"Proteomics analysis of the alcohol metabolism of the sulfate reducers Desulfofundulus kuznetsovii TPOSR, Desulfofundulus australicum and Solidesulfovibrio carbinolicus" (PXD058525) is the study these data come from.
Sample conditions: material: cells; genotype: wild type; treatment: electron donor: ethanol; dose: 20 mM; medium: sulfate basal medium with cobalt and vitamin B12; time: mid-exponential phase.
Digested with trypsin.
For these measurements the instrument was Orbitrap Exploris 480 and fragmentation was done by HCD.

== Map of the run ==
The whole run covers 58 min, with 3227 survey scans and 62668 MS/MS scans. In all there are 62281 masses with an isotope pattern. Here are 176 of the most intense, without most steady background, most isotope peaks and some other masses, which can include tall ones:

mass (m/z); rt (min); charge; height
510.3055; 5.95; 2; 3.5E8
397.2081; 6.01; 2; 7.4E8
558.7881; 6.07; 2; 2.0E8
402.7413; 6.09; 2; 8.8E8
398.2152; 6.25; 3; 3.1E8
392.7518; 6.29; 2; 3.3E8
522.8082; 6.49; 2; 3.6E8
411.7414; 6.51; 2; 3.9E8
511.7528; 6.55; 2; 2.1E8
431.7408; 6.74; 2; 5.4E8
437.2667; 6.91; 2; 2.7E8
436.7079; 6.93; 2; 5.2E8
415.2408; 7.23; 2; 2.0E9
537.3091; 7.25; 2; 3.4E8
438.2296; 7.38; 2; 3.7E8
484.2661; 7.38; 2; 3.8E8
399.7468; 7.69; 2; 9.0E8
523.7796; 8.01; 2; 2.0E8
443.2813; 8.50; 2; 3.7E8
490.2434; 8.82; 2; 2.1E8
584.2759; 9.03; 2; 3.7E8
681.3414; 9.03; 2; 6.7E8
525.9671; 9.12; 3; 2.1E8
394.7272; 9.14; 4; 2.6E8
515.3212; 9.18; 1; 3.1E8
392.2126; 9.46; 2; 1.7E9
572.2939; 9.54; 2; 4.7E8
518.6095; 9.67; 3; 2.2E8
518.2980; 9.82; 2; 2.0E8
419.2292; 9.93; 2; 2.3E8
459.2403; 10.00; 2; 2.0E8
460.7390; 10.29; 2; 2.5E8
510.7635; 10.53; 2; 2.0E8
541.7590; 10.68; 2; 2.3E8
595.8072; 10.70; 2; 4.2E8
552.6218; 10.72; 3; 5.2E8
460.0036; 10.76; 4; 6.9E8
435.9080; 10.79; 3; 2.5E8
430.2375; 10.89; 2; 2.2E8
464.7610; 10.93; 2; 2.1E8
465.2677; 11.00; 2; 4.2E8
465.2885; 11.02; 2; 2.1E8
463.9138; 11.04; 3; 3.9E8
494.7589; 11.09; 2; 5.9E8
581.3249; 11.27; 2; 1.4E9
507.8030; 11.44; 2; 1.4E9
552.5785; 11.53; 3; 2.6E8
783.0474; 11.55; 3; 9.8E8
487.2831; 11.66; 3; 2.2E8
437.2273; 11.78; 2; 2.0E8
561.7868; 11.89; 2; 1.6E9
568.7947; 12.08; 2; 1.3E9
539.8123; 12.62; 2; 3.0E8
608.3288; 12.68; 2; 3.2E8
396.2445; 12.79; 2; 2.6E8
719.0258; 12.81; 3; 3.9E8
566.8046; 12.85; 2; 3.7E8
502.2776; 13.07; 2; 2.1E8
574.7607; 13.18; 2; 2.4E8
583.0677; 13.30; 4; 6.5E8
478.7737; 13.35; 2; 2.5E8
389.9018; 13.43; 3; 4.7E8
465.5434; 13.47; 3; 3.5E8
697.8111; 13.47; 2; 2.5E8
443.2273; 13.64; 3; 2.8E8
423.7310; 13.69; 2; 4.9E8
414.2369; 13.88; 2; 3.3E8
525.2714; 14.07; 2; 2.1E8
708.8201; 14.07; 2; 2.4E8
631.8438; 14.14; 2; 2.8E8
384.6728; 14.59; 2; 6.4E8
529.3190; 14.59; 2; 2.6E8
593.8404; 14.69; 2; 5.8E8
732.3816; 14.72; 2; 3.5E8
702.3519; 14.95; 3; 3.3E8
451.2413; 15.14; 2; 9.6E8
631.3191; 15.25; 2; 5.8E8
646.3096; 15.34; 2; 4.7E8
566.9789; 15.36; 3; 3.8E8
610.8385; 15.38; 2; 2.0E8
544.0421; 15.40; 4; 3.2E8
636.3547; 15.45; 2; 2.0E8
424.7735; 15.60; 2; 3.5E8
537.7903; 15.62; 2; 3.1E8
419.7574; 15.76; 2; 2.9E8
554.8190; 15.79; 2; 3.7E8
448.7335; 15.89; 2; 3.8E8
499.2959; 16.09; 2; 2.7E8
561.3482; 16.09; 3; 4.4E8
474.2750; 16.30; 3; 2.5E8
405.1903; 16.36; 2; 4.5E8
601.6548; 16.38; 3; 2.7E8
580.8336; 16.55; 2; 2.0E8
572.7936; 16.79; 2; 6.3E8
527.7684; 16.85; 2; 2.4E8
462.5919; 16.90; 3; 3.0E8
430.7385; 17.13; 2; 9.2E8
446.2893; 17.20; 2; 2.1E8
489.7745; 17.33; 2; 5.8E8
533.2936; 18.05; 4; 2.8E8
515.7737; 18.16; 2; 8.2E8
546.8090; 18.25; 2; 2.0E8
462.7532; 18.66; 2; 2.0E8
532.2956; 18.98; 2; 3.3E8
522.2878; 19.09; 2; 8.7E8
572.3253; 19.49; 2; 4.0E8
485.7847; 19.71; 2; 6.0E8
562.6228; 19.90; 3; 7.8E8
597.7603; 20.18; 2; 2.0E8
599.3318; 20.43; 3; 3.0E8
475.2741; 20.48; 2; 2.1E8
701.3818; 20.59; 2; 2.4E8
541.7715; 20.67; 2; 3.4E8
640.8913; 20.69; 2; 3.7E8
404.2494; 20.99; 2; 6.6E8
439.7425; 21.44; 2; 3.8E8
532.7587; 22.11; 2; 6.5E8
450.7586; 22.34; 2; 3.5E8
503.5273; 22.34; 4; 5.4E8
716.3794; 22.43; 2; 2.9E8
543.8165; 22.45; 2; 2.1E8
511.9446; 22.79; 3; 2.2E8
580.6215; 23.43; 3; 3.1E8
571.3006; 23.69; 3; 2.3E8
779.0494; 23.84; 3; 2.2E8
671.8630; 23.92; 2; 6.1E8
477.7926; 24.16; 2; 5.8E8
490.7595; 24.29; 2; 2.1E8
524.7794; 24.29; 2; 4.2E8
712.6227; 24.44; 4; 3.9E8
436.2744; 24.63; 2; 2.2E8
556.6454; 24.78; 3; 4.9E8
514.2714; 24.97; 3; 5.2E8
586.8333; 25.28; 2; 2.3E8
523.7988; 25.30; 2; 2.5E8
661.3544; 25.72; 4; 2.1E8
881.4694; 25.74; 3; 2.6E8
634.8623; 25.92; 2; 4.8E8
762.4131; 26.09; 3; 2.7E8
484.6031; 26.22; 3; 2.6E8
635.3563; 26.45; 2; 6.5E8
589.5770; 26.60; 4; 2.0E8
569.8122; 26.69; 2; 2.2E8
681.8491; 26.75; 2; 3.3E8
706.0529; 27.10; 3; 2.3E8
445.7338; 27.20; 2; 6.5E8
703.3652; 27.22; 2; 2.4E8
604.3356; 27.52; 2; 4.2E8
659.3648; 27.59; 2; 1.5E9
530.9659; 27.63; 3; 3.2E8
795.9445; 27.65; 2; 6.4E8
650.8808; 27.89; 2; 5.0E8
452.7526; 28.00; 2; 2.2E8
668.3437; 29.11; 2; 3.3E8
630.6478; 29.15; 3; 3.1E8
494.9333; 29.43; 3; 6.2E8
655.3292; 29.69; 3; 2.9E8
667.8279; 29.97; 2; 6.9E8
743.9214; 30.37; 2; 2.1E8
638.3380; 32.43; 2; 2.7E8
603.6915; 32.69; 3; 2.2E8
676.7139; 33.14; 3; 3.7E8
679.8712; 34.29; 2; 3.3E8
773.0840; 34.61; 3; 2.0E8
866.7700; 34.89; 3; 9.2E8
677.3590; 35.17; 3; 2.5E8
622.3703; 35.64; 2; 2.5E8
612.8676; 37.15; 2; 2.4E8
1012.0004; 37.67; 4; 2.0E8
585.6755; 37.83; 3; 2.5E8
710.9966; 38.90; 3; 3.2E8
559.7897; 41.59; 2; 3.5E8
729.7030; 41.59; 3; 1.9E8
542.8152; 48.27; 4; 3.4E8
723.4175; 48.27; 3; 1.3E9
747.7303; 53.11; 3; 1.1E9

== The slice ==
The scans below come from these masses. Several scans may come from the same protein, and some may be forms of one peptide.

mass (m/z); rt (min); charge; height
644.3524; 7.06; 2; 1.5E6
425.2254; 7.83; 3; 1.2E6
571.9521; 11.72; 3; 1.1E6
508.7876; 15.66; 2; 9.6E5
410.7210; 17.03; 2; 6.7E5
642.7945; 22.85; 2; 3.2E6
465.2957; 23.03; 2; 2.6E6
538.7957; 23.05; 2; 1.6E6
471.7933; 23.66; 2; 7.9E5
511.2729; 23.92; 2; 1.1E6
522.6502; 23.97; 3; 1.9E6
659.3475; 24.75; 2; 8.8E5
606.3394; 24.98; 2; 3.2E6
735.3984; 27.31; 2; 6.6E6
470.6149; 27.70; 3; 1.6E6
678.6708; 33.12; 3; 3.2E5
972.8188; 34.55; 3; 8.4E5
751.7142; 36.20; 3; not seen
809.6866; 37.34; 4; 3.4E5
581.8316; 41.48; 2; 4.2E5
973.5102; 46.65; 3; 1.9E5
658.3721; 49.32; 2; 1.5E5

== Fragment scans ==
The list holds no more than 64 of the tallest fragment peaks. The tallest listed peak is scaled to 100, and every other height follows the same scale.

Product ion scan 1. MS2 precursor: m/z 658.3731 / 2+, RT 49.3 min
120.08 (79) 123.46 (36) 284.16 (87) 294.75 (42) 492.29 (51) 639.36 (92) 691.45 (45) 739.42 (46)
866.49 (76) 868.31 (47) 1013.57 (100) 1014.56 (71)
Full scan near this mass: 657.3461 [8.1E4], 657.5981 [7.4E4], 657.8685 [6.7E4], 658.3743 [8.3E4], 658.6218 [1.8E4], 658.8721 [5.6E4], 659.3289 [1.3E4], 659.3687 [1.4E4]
Explained peaks: imm. F = 120.08, b3-H2O = 284.16, y4 = 492.29, y5 = 639.36, y7 = 866.49, y8 = 1013.57
Sequence: STIFQVFGFLR with an M+1 precursor - 0.90

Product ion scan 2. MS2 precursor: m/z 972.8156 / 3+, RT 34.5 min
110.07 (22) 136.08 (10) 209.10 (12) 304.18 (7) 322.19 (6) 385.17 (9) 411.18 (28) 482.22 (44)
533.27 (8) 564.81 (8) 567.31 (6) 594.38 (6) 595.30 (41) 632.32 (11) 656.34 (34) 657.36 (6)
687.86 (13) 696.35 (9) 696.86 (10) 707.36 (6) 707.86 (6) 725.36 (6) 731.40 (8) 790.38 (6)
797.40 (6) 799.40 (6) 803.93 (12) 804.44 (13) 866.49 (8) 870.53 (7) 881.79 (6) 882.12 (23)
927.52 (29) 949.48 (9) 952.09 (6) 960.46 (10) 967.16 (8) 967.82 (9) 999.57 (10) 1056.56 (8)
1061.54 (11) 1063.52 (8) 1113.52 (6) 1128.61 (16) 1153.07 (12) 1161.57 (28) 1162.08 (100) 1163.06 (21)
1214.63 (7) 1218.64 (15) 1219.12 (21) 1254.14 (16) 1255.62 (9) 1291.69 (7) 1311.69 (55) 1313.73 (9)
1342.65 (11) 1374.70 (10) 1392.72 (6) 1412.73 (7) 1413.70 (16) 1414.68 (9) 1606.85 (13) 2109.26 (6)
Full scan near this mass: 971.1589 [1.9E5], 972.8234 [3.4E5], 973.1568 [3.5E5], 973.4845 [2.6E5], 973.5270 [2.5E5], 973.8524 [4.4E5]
Explained peaks: imm. H = 110.07, int. HAL = 322.19, b3 = 411.18, b4 = 482.22, y5 = 533.27, a5 = 567.31, b5 = 595.30, y8 = 790.38, y17^2 = 799.40, y27^3 = 881.79, y10 = 960.46, prec-NH3^3 = 967.16, y11 = 1061.54, y22^2 = 1063.52, y24-NH3^2 = 1153.07, y24^2 = 1161.57, y13 = 1255.62, y14 = 1342.65, y15 = 1413.70
Sequence: SWHALPVNDALDALASGHTGLAADEAASR - 0.90

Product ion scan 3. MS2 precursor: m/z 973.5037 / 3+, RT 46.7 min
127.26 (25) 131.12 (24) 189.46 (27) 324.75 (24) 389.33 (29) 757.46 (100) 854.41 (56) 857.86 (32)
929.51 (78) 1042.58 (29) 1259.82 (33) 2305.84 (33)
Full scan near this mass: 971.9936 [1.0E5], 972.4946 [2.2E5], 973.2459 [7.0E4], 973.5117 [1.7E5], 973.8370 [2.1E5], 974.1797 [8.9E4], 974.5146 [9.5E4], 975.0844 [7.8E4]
Explained peaks: y7 = 757.46, b8 = 854.41, y9 = 929.51, y10 = 1042.58
Sequence: AKGYDTFAPIGPWIETELGDPASLTLR - 0.60; or none of these - 0.40

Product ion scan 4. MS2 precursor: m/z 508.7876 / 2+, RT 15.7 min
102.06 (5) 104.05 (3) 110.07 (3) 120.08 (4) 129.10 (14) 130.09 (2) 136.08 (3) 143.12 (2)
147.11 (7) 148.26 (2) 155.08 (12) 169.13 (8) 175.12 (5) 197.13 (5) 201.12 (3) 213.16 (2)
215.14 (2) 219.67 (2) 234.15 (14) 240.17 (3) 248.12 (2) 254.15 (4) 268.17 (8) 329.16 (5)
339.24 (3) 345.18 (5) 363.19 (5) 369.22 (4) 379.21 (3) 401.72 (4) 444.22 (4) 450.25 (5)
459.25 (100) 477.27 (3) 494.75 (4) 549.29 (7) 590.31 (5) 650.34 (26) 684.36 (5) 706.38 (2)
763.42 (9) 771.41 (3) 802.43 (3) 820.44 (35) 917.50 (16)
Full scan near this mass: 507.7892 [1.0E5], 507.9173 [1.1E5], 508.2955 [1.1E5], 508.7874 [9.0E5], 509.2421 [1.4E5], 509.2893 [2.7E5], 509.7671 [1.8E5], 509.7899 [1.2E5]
Explained peaks: imm. E = 102.06, y1-H2O = 129.10, y1-NH3 = 130.09, y1 = 147.11, int. PG = 155.08, a2 = 169.13, b2 = 197.13, int. IT = 215.14, y2 = 234.15, b3 = 254.15, int. PGI = 268.17, y3-H2O = 345.18, y3 = 363.19, y8-H2O^2 = 401.72, y9-H2O^2 = 450.25, y9^2 = 459.25, y5 = 549.29, y6 = 650.34, y7 = 763.42, y8-H2O = 802.43, y8 = 820.44, y9 = 917.50
Sequence: VPGITSVESK - 0.99

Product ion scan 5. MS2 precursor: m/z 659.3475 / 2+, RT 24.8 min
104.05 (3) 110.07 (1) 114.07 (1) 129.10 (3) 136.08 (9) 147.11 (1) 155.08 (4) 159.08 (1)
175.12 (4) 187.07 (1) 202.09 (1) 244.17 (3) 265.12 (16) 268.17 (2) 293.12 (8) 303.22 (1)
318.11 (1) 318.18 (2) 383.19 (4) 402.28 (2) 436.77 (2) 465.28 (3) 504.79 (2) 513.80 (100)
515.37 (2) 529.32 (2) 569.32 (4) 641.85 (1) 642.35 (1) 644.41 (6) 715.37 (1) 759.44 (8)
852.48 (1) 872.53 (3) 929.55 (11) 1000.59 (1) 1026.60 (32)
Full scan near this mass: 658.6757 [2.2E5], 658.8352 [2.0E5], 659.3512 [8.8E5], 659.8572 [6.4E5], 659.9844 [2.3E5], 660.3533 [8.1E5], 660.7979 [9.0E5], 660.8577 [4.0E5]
Explained peaks: imm. M = 104.05, y1-H2O = 129.10, y1 = 147.11, a2 = 159.08, b2 = 187.07, b3 = 318.11, y9^2 = 465.28, y9 = 929.55, y10 = 1000.59
Sequence: DAMASNINVALAK - 0.90

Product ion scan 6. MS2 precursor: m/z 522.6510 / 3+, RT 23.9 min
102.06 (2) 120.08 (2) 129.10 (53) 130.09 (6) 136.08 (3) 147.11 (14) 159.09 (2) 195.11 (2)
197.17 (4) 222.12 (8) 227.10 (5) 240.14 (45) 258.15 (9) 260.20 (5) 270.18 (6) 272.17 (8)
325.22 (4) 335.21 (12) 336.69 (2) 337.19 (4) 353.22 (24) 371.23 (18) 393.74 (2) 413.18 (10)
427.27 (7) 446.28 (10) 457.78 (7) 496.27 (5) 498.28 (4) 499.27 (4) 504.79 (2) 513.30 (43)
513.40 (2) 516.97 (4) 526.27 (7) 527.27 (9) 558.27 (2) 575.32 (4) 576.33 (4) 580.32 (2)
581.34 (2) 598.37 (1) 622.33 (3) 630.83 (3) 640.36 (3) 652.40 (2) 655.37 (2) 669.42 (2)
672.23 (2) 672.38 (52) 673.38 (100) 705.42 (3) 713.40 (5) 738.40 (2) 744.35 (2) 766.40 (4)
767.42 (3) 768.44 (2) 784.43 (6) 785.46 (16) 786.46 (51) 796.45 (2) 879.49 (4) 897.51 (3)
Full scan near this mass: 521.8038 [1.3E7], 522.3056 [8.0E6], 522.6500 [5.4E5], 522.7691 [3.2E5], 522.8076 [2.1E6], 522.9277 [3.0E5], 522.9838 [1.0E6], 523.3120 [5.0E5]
Explained peaks: y2 = 272.17, y6^2 = 335.21, y8^2 = 427.27, prec-NH3^3 = 516.97, y11-NH3^2 = 576.33, b6-NH3 = 581.34, b6 = 598.37, y6-NH3 = 652.40, y6 = 669.42, y14^2 = 705.42, b7 = 713.40, b8-NH3 = 767.42, b8 = 784.43, b9 = 897.51
Sequence: RAGLSLDALAVARPR - 0.90
Likely interfering peptide: EKLPEWLK (2+, m/z 521.80): y1 = 147.11, b2 = 258.15, y2 = 260.20, b3 = 371.23, y3 = 446.28, y4 = 575.32, y5 = 672.38, y6 = 785.46

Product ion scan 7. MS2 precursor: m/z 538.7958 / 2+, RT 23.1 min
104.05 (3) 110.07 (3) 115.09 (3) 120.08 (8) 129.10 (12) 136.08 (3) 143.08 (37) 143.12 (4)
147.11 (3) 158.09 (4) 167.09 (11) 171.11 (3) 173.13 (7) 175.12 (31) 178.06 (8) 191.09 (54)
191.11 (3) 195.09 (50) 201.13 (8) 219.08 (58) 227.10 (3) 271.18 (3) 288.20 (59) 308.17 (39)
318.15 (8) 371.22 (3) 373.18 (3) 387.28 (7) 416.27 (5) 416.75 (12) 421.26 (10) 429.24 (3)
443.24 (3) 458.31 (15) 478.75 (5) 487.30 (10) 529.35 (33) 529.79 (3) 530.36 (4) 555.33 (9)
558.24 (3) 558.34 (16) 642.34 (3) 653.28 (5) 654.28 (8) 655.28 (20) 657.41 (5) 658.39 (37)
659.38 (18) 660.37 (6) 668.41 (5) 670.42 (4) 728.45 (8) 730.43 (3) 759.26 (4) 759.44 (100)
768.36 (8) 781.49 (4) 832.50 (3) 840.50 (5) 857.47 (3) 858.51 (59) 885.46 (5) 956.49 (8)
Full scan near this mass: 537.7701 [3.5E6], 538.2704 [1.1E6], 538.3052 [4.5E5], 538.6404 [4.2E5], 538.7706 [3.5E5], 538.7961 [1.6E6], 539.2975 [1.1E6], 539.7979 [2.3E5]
Explained peaks: imm. M = 104.05, int. AA-CO = 115.09, int. AA = 143.08, int. AV-CO = 143.12, y1-NH3 = 158.09, int. AV = 171.11, int. VT-CO = 173.13, y1 = 175.12, a2 = 191.09, int. VT = 201.13, b2 = 219.08, y2-NH3 = 271.18, y2 = 288.20, b3 = 318.15, int. TEAA = 373.18, y3 = 387.28, y4 = 458.31, y5 = 529.35, prec-H2O^2 = 529.79, y6 = 658.39, y7 = 759.44, y8-H2O = 840.50, y8 = 858.51
Sequence: SMVTEAAVLR - 0.99
Likely interfering peptide: FLRQNPEAVAAGLAR (3+, m/z 538.31): y4 = 416.27, y5 = 487.30, y6 = 558.34, y7 = 657.41, y8 = 728.45, b7 = 885.46

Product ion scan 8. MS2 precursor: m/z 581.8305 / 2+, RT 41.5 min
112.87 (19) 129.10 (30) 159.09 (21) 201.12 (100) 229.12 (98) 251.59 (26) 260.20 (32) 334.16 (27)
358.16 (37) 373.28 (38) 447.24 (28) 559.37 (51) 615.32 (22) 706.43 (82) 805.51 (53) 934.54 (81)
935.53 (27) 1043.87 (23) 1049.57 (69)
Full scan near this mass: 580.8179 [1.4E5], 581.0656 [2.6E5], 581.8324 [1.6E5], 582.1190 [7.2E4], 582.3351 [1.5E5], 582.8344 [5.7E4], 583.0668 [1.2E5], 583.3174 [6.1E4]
Explained peaks: y1-H2O = 129.10, imm. W = 159.09, a2 = 201.12, b2 = 229.12, y2 = 260.20, int. FW = 334.16, b3 = 358.16, y3 = 373.28, int. FWL = 447.24, y4 = 559.37, y5 = 706.43, y6 = 805.51, y7 = 934.54, y8 = 1049.57
Sequence: LDEVFWLIK - 0.99

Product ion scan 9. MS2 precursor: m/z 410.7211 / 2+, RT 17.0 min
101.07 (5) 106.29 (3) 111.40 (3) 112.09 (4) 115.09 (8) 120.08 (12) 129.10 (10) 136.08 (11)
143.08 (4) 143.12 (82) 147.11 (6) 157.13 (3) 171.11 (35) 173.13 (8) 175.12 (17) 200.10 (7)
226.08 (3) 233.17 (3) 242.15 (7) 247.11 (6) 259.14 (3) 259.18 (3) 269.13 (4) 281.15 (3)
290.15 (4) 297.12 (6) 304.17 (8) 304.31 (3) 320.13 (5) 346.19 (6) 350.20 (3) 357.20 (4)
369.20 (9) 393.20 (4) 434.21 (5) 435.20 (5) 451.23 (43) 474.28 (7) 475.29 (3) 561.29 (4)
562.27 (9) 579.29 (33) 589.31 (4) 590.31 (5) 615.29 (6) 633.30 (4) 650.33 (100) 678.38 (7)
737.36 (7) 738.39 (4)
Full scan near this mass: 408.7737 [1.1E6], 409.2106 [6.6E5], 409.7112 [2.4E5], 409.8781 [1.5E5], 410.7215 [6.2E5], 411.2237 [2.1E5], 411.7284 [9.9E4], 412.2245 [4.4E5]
Explained peaks: imm. Q = 101.07, imm. R-NH3 = 112.09, imm. F = 120.08, a2 = 143.12, b2 = 171.11, y1 = 175.12, int. AQ = 200.10, b3 = 242.15, y4-H2O^2 = 281.15, y4^2 = 290.15, y2 = 304.17, y3-NH3 = 434.21, y3 = 451.23, y4-H2O = 561.29, y4-NH3 = 562.27, y4 = 579.29, y5-NH3 = 633.30, y5 = 650.33
Sequence: GLAQFER - 0.95

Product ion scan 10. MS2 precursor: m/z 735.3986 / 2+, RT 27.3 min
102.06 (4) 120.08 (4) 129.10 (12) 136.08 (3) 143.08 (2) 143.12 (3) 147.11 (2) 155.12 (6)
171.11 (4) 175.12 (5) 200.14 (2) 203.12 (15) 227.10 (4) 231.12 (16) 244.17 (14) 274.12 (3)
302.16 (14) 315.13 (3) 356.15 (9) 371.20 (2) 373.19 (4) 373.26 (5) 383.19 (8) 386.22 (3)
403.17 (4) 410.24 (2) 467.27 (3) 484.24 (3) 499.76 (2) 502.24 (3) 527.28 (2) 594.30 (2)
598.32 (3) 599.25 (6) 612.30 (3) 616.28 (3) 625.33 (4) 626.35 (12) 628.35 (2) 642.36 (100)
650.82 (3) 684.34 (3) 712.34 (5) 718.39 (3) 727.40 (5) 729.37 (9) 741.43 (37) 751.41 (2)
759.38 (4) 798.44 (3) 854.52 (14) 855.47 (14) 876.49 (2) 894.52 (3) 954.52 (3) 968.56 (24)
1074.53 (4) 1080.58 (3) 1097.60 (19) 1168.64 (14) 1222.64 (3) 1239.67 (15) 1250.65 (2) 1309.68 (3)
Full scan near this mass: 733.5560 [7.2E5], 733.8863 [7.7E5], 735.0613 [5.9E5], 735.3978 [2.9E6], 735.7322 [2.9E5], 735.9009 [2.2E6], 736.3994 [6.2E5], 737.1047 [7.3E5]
Explained peaks: imm. E = 102.06, int. AA = 143.08, y1 = 175.12, a2 = 203.12, b2 = 231.12, int. MAA = 274.12, b3 = 302.16, int. AEN = 315.13, int. GDVV = 371.20, b4 = 373.19, y3 = 373.26, int. MAAE = 403.17, b5 = 502.24, b6-NH3 = 599.25, b6 = 616.28, y6-NH3 = 625.33, y6 = 642.36, b7-NH3 = 712.34, b7 = 729.37, y7 = 741.43, y8 = 854.52, y9 = 968.56, y10-NH3 = 1080.58, y10 = 1097.60, y11 = 1168.64, y12-NH3 = 1222.64, y12 = 1239.67
Sequence: VMAAENLVPGDVVR - 0.99

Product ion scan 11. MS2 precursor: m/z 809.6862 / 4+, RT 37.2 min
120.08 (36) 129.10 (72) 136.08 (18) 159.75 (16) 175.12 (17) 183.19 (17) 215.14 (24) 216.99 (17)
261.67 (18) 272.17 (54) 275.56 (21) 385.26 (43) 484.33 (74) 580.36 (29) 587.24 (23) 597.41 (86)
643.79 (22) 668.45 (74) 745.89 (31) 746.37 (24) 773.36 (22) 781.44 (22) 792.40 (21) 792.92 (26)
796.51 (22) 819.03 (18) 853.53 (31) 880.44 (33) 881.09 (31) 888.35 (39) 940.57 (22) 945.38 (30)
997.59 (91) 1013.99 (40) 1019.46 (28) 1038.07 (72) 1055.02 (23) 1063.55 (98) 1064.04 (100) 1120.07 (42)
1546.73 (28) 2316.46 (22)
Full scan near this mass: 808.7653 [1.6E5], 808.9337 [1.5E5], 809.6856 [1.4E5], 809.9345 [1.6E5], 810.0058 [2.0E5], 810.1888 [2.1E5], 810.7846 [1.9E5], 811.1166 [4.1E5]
Explained peaks: imm. F = 120.08, y1 = 175.12, y2 = 272.17, y3 = 385.26, y4 = 484.33, b11^2 = 587.24, y5 = 597.41, b12^2 = 643.79, y6 = 668.45, y7 = 796.51, y8 = 853.53, b26^3 = 880.44, b8 = 888.35, y9 = 940.57, b9 = 945.38, y10 = 997.59, b19^2 = 1013.99, b20-NH3^2 = 1055.02, b20^2 = 1063.55, b21^2 = 1120.07, b14 = 1546.73
Sequence: EMGRDPSDGPMLFLKPPSAVIGSGQAIVLPR - 0.99

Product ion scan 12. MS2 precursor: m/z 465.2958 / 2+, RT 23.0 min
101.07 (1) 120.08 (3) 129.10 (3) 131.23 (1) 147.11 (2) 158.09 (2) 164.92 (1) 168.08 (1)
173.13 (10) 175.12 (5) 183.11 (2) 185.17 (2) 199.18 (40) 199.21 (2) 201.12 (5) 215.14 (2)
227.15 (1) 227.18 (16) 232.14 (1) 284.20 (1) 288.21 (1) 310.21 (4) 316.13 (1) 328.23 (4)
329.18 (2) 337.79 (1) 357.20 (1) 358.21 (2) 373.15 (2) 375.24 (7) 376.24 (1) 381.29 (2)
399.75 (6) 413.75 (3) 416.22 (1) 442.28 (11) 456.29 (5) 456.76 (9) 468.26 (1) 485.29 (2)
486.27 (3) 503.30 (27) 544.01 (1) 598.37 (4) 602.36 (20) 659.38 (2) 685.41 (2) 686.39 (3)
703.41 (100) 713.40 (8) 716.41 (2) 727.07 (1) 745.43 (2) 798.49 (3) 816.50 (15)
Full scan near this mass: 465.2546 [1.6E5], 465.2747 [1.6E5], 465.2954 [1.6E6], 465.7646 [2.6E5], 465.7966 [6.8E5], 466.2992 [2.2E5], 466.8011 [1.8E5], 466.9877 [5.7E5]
Explained peaks: imm. Q = 101.07, y1-NH3 = 158.09, int. TV-CO = 173.13, y1 = 175.12, int. TV-H2O = 183.11, a2 = 199.18, int. TV = 201.12, int. LT = 215.14, b2 = 227.18, y2 = 288.21, b3-H2O = 310.21, b3 = 328.23, int. TVQ = 329.18, y3-NH3 = 358.21, y3 = 375.24, y7-H2O^2 = 399.75, int. TVQS = 416.22, prec-H2O^2 = 456.29, y4-H2O = 485.29, y4-NH3 = 486.27, y4 = 503.30, y5 = 602.36, y6-H2O = 685.41, y6-NH3 = 686.39, y6 = 703.41, y7-H2O = 798.49, y7 = 816.50
Sequence: LLTVQSLR - 0.99

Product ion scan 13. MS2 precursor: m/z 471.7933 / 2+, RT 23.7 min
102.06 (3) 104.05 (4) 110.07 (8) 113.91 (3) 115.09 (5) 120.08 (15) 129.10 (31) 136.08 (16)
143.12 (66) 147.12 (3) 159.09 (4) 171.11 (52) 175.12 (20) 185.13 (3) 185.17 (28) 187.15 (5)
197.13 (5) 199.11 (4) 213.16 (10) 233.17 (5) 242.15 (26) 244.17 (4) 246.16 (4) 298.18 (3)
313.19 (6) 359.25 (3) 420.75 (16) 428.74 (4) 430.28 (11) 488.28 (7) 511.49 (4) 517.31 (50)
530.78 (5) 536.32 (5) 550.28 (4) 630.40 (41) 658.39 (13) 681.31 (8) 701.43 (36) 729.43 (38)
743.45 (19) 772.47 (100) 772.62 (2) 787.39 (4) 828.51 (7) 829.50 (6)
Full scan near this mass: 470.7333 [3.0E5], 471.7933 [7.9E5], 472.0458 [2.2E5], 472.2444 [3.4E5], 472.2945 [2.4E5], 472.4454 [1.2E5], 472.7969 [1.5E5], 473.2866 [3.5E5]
Explained peaks: a2 = 143.12, b2 = 171.11, y1 = 175.12, int. AL = 185.13, b3 = 242.15, y2 = 246.16, b4 = 313.19, y3 = 359.25, y4 = 430.28, y5 = 517.31, y6 = 630.40, y7 = 701.43, y8 = 772.47
Sequence: AVAALSALAR - 0.99

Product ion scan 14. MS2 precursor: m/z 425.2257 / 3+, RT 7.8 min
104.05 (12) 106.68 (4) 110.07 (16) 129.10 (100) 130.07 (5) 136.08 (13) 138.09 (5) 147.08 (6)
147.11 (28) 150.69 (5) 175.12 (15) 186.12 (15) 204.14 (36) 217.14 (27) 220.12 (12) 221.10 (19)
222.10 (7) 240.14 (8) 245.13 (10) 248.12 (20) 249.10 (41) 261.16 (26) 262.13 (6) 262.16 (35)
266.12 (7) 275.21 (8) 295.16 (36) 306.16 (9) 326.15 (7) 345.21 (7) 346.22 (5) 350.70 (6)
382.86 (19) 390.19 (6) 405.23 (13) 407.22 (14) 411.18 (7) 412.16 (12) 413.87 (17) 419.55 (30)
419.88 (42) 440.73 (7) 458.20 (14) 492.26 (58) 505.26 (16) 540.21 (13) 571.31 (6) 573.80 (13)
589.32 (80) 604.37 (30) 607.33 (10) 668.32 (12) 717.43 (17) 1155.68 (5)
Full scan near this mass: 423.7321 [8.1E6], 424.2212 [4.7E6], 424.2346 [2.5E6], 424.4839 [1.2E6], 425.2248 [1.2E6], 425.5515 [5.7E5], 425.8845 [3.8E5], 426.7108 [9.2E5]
Explained peaks: nothing assigned
Sequence: no confident match

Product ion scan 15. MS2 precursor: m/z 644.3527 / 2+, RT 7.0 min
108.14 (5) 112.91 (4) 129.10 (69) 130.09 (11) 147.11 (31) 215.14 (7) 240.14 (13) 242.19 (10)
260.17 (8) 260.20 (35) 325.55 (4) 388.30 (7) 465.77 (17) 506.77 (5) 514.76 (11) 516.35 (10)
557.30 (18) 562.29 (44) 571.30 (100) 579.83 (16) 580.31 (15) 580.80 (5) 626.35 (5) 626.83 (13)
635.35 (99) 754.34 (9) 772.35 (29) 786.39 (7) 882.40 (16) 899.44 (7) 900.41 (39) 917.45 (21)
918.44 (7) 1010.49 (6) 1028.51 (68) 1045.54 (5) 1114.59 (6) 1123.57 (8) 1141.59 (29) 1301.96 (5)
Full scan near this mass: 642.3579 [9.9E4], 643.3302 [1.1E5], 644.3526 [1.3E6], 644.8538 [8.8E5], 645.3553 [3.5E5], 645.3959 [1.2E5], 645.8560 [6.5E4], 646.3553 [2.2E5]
Explained peaks: y1-H2O = 129.10, y1-NH3 = 130.09, y1 = 147.11, a2 = 215.14, y2-H2O = 242.19, y2 = 260.20, y3 = 388.30, y7^2 = 465.77, b8^2 = 514.76, y4 = 516.35, b9-H2O^2 = 562.29, b9^2 = 571.30, y9^2 = 579.83, prec-H2O^2 = 635.35, b6-H2O = 754.34, b6 = 772.35, b7-H2O = 882.40, b7 = 900.41, b8-H2O = 1010.49, b8 = 1028.51, b9-H2O = 1123.57, b9 = 1141.59
Sequence: ELDREEQKLK - 0.95

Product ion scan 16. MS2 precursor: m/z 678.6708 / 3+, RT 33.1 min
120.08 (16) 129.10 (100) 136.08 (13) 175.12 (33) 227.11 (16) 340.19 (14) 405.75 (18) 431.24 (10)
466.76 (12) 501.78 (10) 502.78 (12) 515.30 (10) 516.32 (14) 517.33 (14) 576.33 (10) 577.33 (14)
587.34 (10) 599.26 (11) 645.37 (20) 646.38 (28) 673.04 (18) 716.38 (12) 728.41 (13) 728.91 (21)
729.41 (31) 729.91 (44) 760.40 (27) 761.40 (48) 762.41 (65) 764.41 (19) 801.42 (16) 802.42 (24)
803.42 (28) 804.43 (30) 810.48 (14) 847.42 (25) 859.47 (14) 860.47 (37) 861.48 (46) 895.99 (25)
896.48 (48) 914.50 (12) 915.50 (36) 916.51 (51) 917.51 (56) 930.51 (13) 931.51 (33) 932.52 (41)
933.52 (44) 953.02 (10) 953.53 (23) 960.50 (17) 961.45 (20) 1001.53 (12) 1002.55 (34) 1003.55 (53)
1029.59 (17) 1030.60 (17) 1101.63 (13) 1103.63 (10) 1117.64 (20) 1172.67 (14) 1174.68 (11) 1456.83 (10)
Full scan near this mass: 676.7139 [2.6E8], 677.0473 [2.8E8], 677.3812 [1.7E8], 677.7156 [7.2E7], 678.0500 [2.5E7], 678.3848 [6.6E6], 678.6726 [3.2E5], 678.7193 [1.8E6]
Explained peaks: imm. F = 120.08, imm. Y = 136.08, y1 = 175.12, y5 = 587.34, b6 = 599.26, y6 = 716.38, y7 = 847.42, y8 = 960.50
Sequence: HGDAAFYAQLLMEQNAVR - 0.90

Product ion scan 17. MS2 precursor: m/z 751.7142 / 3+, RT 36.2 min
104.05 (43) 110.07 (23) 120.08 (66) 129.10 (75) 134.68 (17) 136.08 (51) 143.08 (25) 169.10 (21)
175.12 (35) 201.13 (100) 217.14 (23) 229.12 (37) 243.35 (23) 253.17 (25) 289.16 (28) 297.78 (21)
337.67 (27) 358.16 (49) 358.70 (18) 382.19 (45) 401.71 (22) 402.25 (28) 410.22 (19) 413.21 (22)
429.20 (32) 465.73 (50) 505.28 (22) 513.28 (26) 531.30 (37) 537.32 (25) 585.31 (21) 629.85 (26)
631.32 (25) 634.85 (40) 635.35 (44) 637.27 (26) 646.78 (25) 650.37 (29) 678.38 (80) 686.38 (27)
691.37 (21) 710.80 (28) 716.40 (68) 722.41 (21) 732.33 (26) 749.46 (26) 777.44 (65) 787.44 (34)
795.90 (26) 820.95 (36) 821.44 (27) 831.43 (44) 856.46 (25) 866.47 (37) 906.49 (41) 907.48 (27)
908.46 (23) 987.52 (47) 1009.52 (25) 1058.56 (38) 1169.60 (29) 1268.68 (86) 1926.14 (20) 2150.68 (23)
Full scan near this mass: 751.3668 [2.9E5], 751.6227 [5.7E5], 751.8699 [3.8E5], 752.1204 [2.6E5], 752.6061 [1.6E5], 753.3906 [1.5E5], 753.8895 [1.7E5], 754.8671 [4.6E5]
Explained peaks: imm. H = 110.07, imm. F = 120.08, y1 = 175.12, a2 = 201.13, b2 = 229.12, b3 = 358.16, b4 = 429.20, y12^2 = 634.85, y12^2 M+1 = 635.35, y9 = 987.52, y12 = 1268.68
Sequence: DIEAAADADLPALAEGTHVFAR - 0.90

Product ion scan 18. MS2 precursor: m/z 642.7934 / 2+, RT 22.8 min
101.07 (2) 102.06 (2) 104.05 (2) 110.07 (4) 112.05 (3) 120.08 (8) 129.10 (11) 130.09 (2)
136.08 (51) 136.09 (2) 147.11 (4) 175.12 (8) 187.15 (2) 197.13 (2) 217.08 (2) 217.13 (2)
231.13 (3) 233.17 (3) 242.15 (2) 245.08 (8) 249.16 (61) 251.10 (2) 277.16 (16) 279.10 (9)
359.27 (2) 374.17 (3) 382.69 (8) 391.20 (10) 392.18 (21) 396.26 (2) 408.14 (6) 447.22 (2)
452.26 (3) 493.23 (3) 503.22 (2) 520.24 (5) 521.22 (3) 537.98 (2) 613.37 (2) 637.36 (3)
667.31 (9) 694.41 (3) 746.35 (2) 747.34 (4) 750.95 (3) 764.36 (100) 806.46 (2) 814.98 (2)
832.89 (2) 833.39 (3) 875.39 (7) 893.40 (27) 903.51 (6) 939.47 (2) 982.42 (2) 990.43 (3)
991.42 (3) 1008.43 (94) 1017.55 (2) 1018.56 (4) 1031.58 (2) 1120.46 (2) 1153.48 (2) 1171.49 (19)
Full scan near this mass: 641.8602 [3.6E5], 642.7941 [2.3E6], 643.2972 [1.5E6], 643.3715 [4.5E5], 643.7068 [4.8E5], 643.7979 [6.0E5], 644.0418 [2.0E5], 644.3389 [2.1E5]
Explained peaks: imm. E = 102.06, imm. F = 120.08, imm. Y = 136.08, y1 = 175.12, int. ES = 217.08, int. DE = 245.08, a2 = 249.16, int. YD-CO = 251.10, b2 = 277.16, int. YD = 279.10, b3-H2O = 374.17, y6^2 = 382.69, y3 = 391.20, b3 = 392.18, int. YDE = 408.14, a4 = 493.23, b4-H2O = 503.22, y4 = 520.24, b4 = 521.22, y5 = 667.31, y6-H2O = 746.35, b6-H2O = 747.34, y6 = 764.36, y7-H2O = 875.39, y7 = 893.40, y8-H2O = 990.43, y8 = 1008.43, y9-H2O = 1153.48, y9 = 1171.49
Sequence: LYDEPFESER - 0.99

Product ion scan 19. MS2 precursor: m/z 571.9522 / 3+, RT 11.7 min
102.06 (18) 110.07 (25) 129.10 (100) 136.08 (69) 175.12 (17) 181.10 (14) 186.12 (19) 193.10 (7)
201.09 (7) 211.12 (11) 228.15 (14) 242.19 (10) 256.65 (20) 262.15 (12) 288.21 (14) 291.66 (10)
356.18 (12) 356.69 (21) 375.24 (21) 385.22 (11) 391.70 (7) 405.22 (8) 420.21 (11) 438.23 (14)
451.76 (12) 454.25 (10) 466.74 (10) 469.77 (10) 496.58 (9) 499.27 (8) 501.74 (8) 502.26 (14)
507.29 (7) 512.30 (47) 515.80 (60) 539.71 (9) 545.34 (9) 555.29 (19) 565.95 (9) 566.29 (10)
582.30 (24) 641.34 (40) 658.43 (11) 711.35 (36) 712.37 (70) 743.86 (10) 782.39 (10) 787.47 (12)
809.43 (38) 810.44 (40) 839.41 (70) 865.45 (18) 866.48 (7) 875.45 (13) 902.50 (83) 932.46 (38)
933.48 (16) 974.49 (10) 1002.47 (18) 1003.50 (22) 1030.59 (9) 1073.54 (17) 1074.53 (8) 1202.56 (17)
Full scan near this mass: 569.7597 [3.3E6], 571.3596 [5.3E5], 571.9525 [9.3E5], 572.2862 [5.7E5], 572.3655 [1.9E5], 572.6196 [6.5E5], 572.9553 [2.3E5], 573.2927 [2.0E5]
Explained peaks: imm. E = 102.06, imm. H = 110.07, imm. Y = 136.08, y1 = 175.12, int. EA = 201.09, b2-NH3 = 211.12, b2 = 228.15, y4^2 = 256.65, y2 = 262.15, b5^2 = 291.66, b6^2 = 356.18, y6^2 = 356.69, y3 = 375.24, b7^2 = 391.70, b8^2 = 420.21, y7^2 = 438.23, b4 = 454.25, y8^2 = 466.74, b9^2 = 501.74, y9^2 = 502.26, y4 = 512.30, prec-H2O^3 = 565.95, prec-NH3^3 = 566.29, b5 = 582.30, y5 = 641.34, b6 = 711.35, y6 = 712.37, y13^2 = 743.86, b7 = 782.39, b8 = 839.41, y7 = 875.45, y8 = 932.46, b9 = 1002.47, y9 = 1003.50, b11 = 1202.56
Sequence: ARPEQEAGYAEHLSR - 0.99
Likely interfering peptide: IKDELKELR (2+, m/z 572.34): b2 = 242.19, y2 = 288.21, y4 = 545.34, y5 = 658.43, y6 = 787.47, y7 = 902.50

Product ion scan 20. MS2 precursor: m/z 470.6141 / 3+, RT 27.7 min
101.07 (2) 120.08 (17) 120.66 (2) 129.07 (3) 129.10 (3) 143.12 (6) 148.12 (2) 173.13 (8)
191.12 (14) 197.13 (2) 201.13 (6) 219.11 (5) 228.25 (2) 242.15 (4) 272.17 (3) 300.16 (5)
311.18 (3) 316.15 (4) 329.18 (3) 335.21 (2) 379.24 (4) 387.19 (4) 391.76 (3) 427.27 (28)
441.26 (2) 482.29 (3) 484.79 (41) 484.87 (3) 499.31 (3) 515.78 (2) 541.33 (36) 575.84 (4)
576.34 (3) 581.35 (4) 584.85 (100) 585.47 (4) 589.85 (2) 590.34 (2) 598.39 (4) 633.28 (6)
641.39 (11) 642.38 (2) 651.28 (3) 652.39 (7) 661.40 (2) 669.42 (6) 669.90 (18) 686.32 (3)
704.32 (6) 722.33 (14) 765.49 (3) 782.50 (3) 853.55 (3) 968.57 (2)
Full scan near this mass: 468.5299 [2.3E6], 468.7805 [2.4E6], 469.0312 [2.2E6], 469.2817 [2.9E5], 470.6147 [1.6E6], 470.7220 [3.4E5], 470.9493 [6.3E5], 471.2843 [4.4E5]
Against scan 6, the neutral mass is about 156.11 Da lighter. Recurring here: that scan's y2, y6, y6^2 and y8^2.
Explained peaks: a2 = 101.07, b2 = 129.07, int. LS-CO = 173.13, int. LS = 201.13, b3 = 242.15, y2 = 272.17, int. LDA = 300.16, b4-H2O = 311.18, int. SLD = 316.15, b4 = 329.18, y6^2 = 335.21, int. SLDA = 387.19, y7^2 = 391.76, y8^2 = 427.27, y4-NH3 = 482.29, y9^2 = 484.79, y4 = 499.31, y10^2 = 541.33, y11-H2O^2 = 575.84, y11-NH3^2 = 576.34, y5-NH3 = 581.35, y11^2 = 584.85, y5 = 598.39, y12^2 = 641.39, y6-NH3 = 652.39, y6 = 669.42, y13^2 = 669.90, y7-NH3 = 765.49, y7 = 782.50, y8 = 853.55, y9 = 968.57
Sequence: AGLSLDALAVARPR - 0.99

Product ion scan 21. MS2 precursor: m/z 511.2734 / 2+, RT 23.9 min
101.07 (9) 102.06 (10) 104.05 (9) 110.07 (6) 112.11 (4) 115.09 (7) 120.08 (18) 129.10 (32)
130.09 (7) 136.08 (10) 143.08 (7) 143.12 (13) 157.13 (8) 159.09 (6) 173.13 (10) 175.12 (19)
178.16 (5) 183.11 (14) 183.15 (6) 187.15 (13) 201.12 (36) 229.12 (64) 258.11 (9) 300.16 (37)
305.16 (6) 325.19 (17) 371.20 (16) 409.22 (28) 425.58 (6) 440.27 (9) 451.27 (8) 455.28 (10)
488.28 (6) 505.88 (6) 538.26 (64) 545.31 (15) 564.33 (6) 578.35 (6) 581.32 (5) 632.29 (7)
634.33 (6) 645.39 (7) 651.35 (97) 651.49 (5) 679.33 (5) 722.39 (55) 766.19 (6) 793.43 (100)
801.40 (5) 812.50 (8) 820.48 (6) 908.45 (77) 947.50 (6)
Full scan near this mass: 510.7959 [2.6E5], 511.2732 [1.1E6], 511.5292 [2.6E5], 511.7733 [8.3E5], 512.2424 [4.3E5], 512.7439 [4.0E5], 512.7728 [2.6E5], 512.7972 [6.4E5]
Explained peaks: imm. E = 102.06, int. AA-CO = 115.09, imm. F = 120.08, int. AA = 143.08, y1 = 175.12, a2 = 201.12, b2 = 229.12, int. DAA = 258.11, b3 = 300.16, y2-NH3 = 305.16, b4 = 371.20, y3 = 409.22, y4 = 538.26, y5-NH3 = 634.33, y5 = 651.35, y6 = 722.39, y7 = 793.43, y8 = 908.45
Sequence: LDAAIESFR - 0.99

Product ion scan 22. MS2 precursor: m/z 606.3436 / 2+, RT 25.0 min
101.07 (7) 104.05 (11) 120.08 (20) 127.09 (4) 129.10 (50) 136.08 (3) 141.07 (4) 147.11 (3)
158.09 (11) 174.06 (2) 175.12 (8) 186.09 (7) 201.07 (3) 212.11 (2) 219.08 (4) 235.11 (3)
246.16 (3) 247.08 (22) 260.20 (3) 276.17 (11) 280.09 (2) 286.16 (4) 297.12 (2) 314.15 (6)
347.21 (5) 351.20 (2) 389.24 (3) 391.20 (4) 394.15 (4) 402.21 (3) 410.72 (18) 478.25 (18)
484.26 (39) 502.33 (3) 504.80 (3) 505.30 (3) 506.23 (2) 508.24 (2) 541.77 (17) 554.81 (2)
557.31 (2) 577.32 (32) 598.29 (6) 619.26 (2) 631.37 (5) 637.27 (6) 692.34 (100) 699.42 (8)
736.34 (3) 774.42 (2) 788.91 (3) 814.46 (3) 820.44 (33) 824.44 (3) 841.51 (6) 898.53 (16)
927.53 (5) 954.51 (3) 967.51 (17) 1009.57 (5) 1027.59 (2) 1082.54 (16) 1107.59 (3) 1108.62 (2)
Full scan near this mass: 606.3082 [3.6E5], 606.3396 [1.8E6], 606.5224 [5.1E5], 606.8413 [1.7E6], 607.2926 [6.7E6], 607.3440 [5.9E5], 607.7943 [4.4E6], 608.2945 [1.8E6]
Explained peaks: imm. Q = 101.07, y1-H2O = 129.10, y1 = 147.11, a2 = 158.09, b2 = 186.09, y2 = 260.20, a3 = 286.16, b3-NH3 = 297.12, b3 = 314.15, y3 = 389.24, y4 = 502.33, y9-H2O^2 = 504.80, y9-H2O^2 M+1 = 505.30, y5 = 631.37, b7-H2O = 692.34, y7 = 841.51, y8 = 898.53, y9-NH3 = 1009.57
Sequence: NAQGPIEIELK - 0.90
Likely interfering peptide: MDFKDVMTAR (2+, m/z 607.29): y1 = 175.12, y2 = 246.16, b2 = 247.08, y3 = 347.21, b3 = 394.15, y4 = 478.25, y5 = 577.32, b5 = 637.27, b6 = 736.34, y7 = 820.44, y8 = 967.51, y9 = 1082.54

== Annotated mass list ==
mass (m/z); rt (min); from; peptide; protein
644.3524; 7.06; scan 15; ELDREEQKLK; Chromosome segregation protein SMC (A0A4V0YR12)
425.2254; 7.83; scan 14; no label; -
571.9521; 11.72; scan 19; ARPEQEAGYAEHLSR; Chromosome segregation protein SMC (A0A4V0YR12)
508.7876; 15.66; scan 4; VPGITSVESK; Chromosome segregation protein SMC (A0A4V0YR12)
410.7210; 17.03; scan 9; GLAQFER; Chromosome segregation protein SMC (A0A4V0YR12)
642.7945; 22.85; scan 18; LYDEPFESER; Carbonate dehydratase (A0A4P6HMV4)
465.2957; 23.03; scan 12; LLTVQSLR; Carbonate dehydratase (A0A4P6HMV4)
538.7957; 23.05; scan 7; SMVTEAAVLR; Carbonate dehydratase (A0A4P6HMV4)
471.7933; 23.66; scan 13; AVAALSALAR; Carbonate dehydratase (A0A4P6HMV4)
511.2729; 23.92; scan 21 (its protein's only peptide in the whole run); LDAAIESFR; ABC transporter substrate-binding protein (A0A4P6HQB9) (rests on one peptide)
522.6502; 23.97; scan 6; RAGLSLDALAVARPR; Carbonate dehydratase (A0A4P6HMV4)
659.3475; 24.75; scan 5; DAMASNINVALAK; Chromosome segregation protein SMC (A0A4V0YR12)
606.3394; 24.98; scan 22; NAQGPIEIELK; Chromosome segregation protein SMC (A0A4V0YR12)
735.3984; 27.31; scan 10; VMAAENLVPGDVVR; Carbonate dehydratase (A0A4P6HMV4)
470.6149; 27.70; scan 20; AGLSLDALAVARPR; Carbonate dehydratase (A0A4P6HMV4)
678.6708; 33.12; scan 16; HGDAAFYAQLLMEQNAVR; Fumarylacetoacetase-like C-terminal domain-containing protein (A0A4P6HKI5)
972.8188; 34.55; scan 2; SWHALPVNDALDALASGHTGLAADEAASR; Carbonate dehydratase (A0A4P6HMV4)
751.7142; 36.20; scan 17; DIEAAADADLPALAEGTHVFAR; Carbonate dehydratase (A0A4P6HMV4)
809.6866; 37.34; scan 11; EMGRDPSDGPMLFLKPPSAVIGSGQAIVLPR; Fumarylacetoacetase-like C-terminal domain-containing protein (A0A4P6HKI5)
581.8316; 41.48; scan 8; LDEVFWLIK; Chromosome segregation protein SMC (A0A4V0YR12)
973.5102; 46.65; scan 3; AKGYDTFAPIGPWIETELGDPASLTLR (uncertain); Fumarylacetoacetase-like C-terminal domain-containing protein (A0A4P6HKI5), if the peptide is right
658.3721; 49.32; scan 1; STIFQVFGFLR with an M+1 precursor; Chromosome segregation protein SMC (A0A4V0YR12)

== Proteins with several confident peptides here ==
- Scans 1, 4, 5, 8, 9, 15, 19 and 22: 8 peptides of Chromosome segregation protein SMC (C3Y92_13550, A0A4V0YR12, Solidesulfovibrio carbinolicus). These scans cover residues 37-60, 74-84, 150-159, 168-174, 198-212, 243-252 and 346-354 of its 395 residues.
- Scans 2, 6, 7, 10, 12, 13, 17, 18 and 20: 9 peptides of Carbonate dehydratase (C3Y92_15405, A0A4P6HMV4, Solidesulfovibrio carbinolicus). These scans cover residues 9-37, 107-126, 132-145, 158-165, 407-431 and 575-596 of its 886 residues.
- Scans 11 and 16: 2 peptides of Fumarylacetoacetase-like C-terminal domain-containing protein (C3Y92_03675, A0A4P6HKI5, Solidesulfovibrio carbinolicus). These scans cover residues 8-25 and 66-96 of its 257 residues. Scan 3 may belong here too.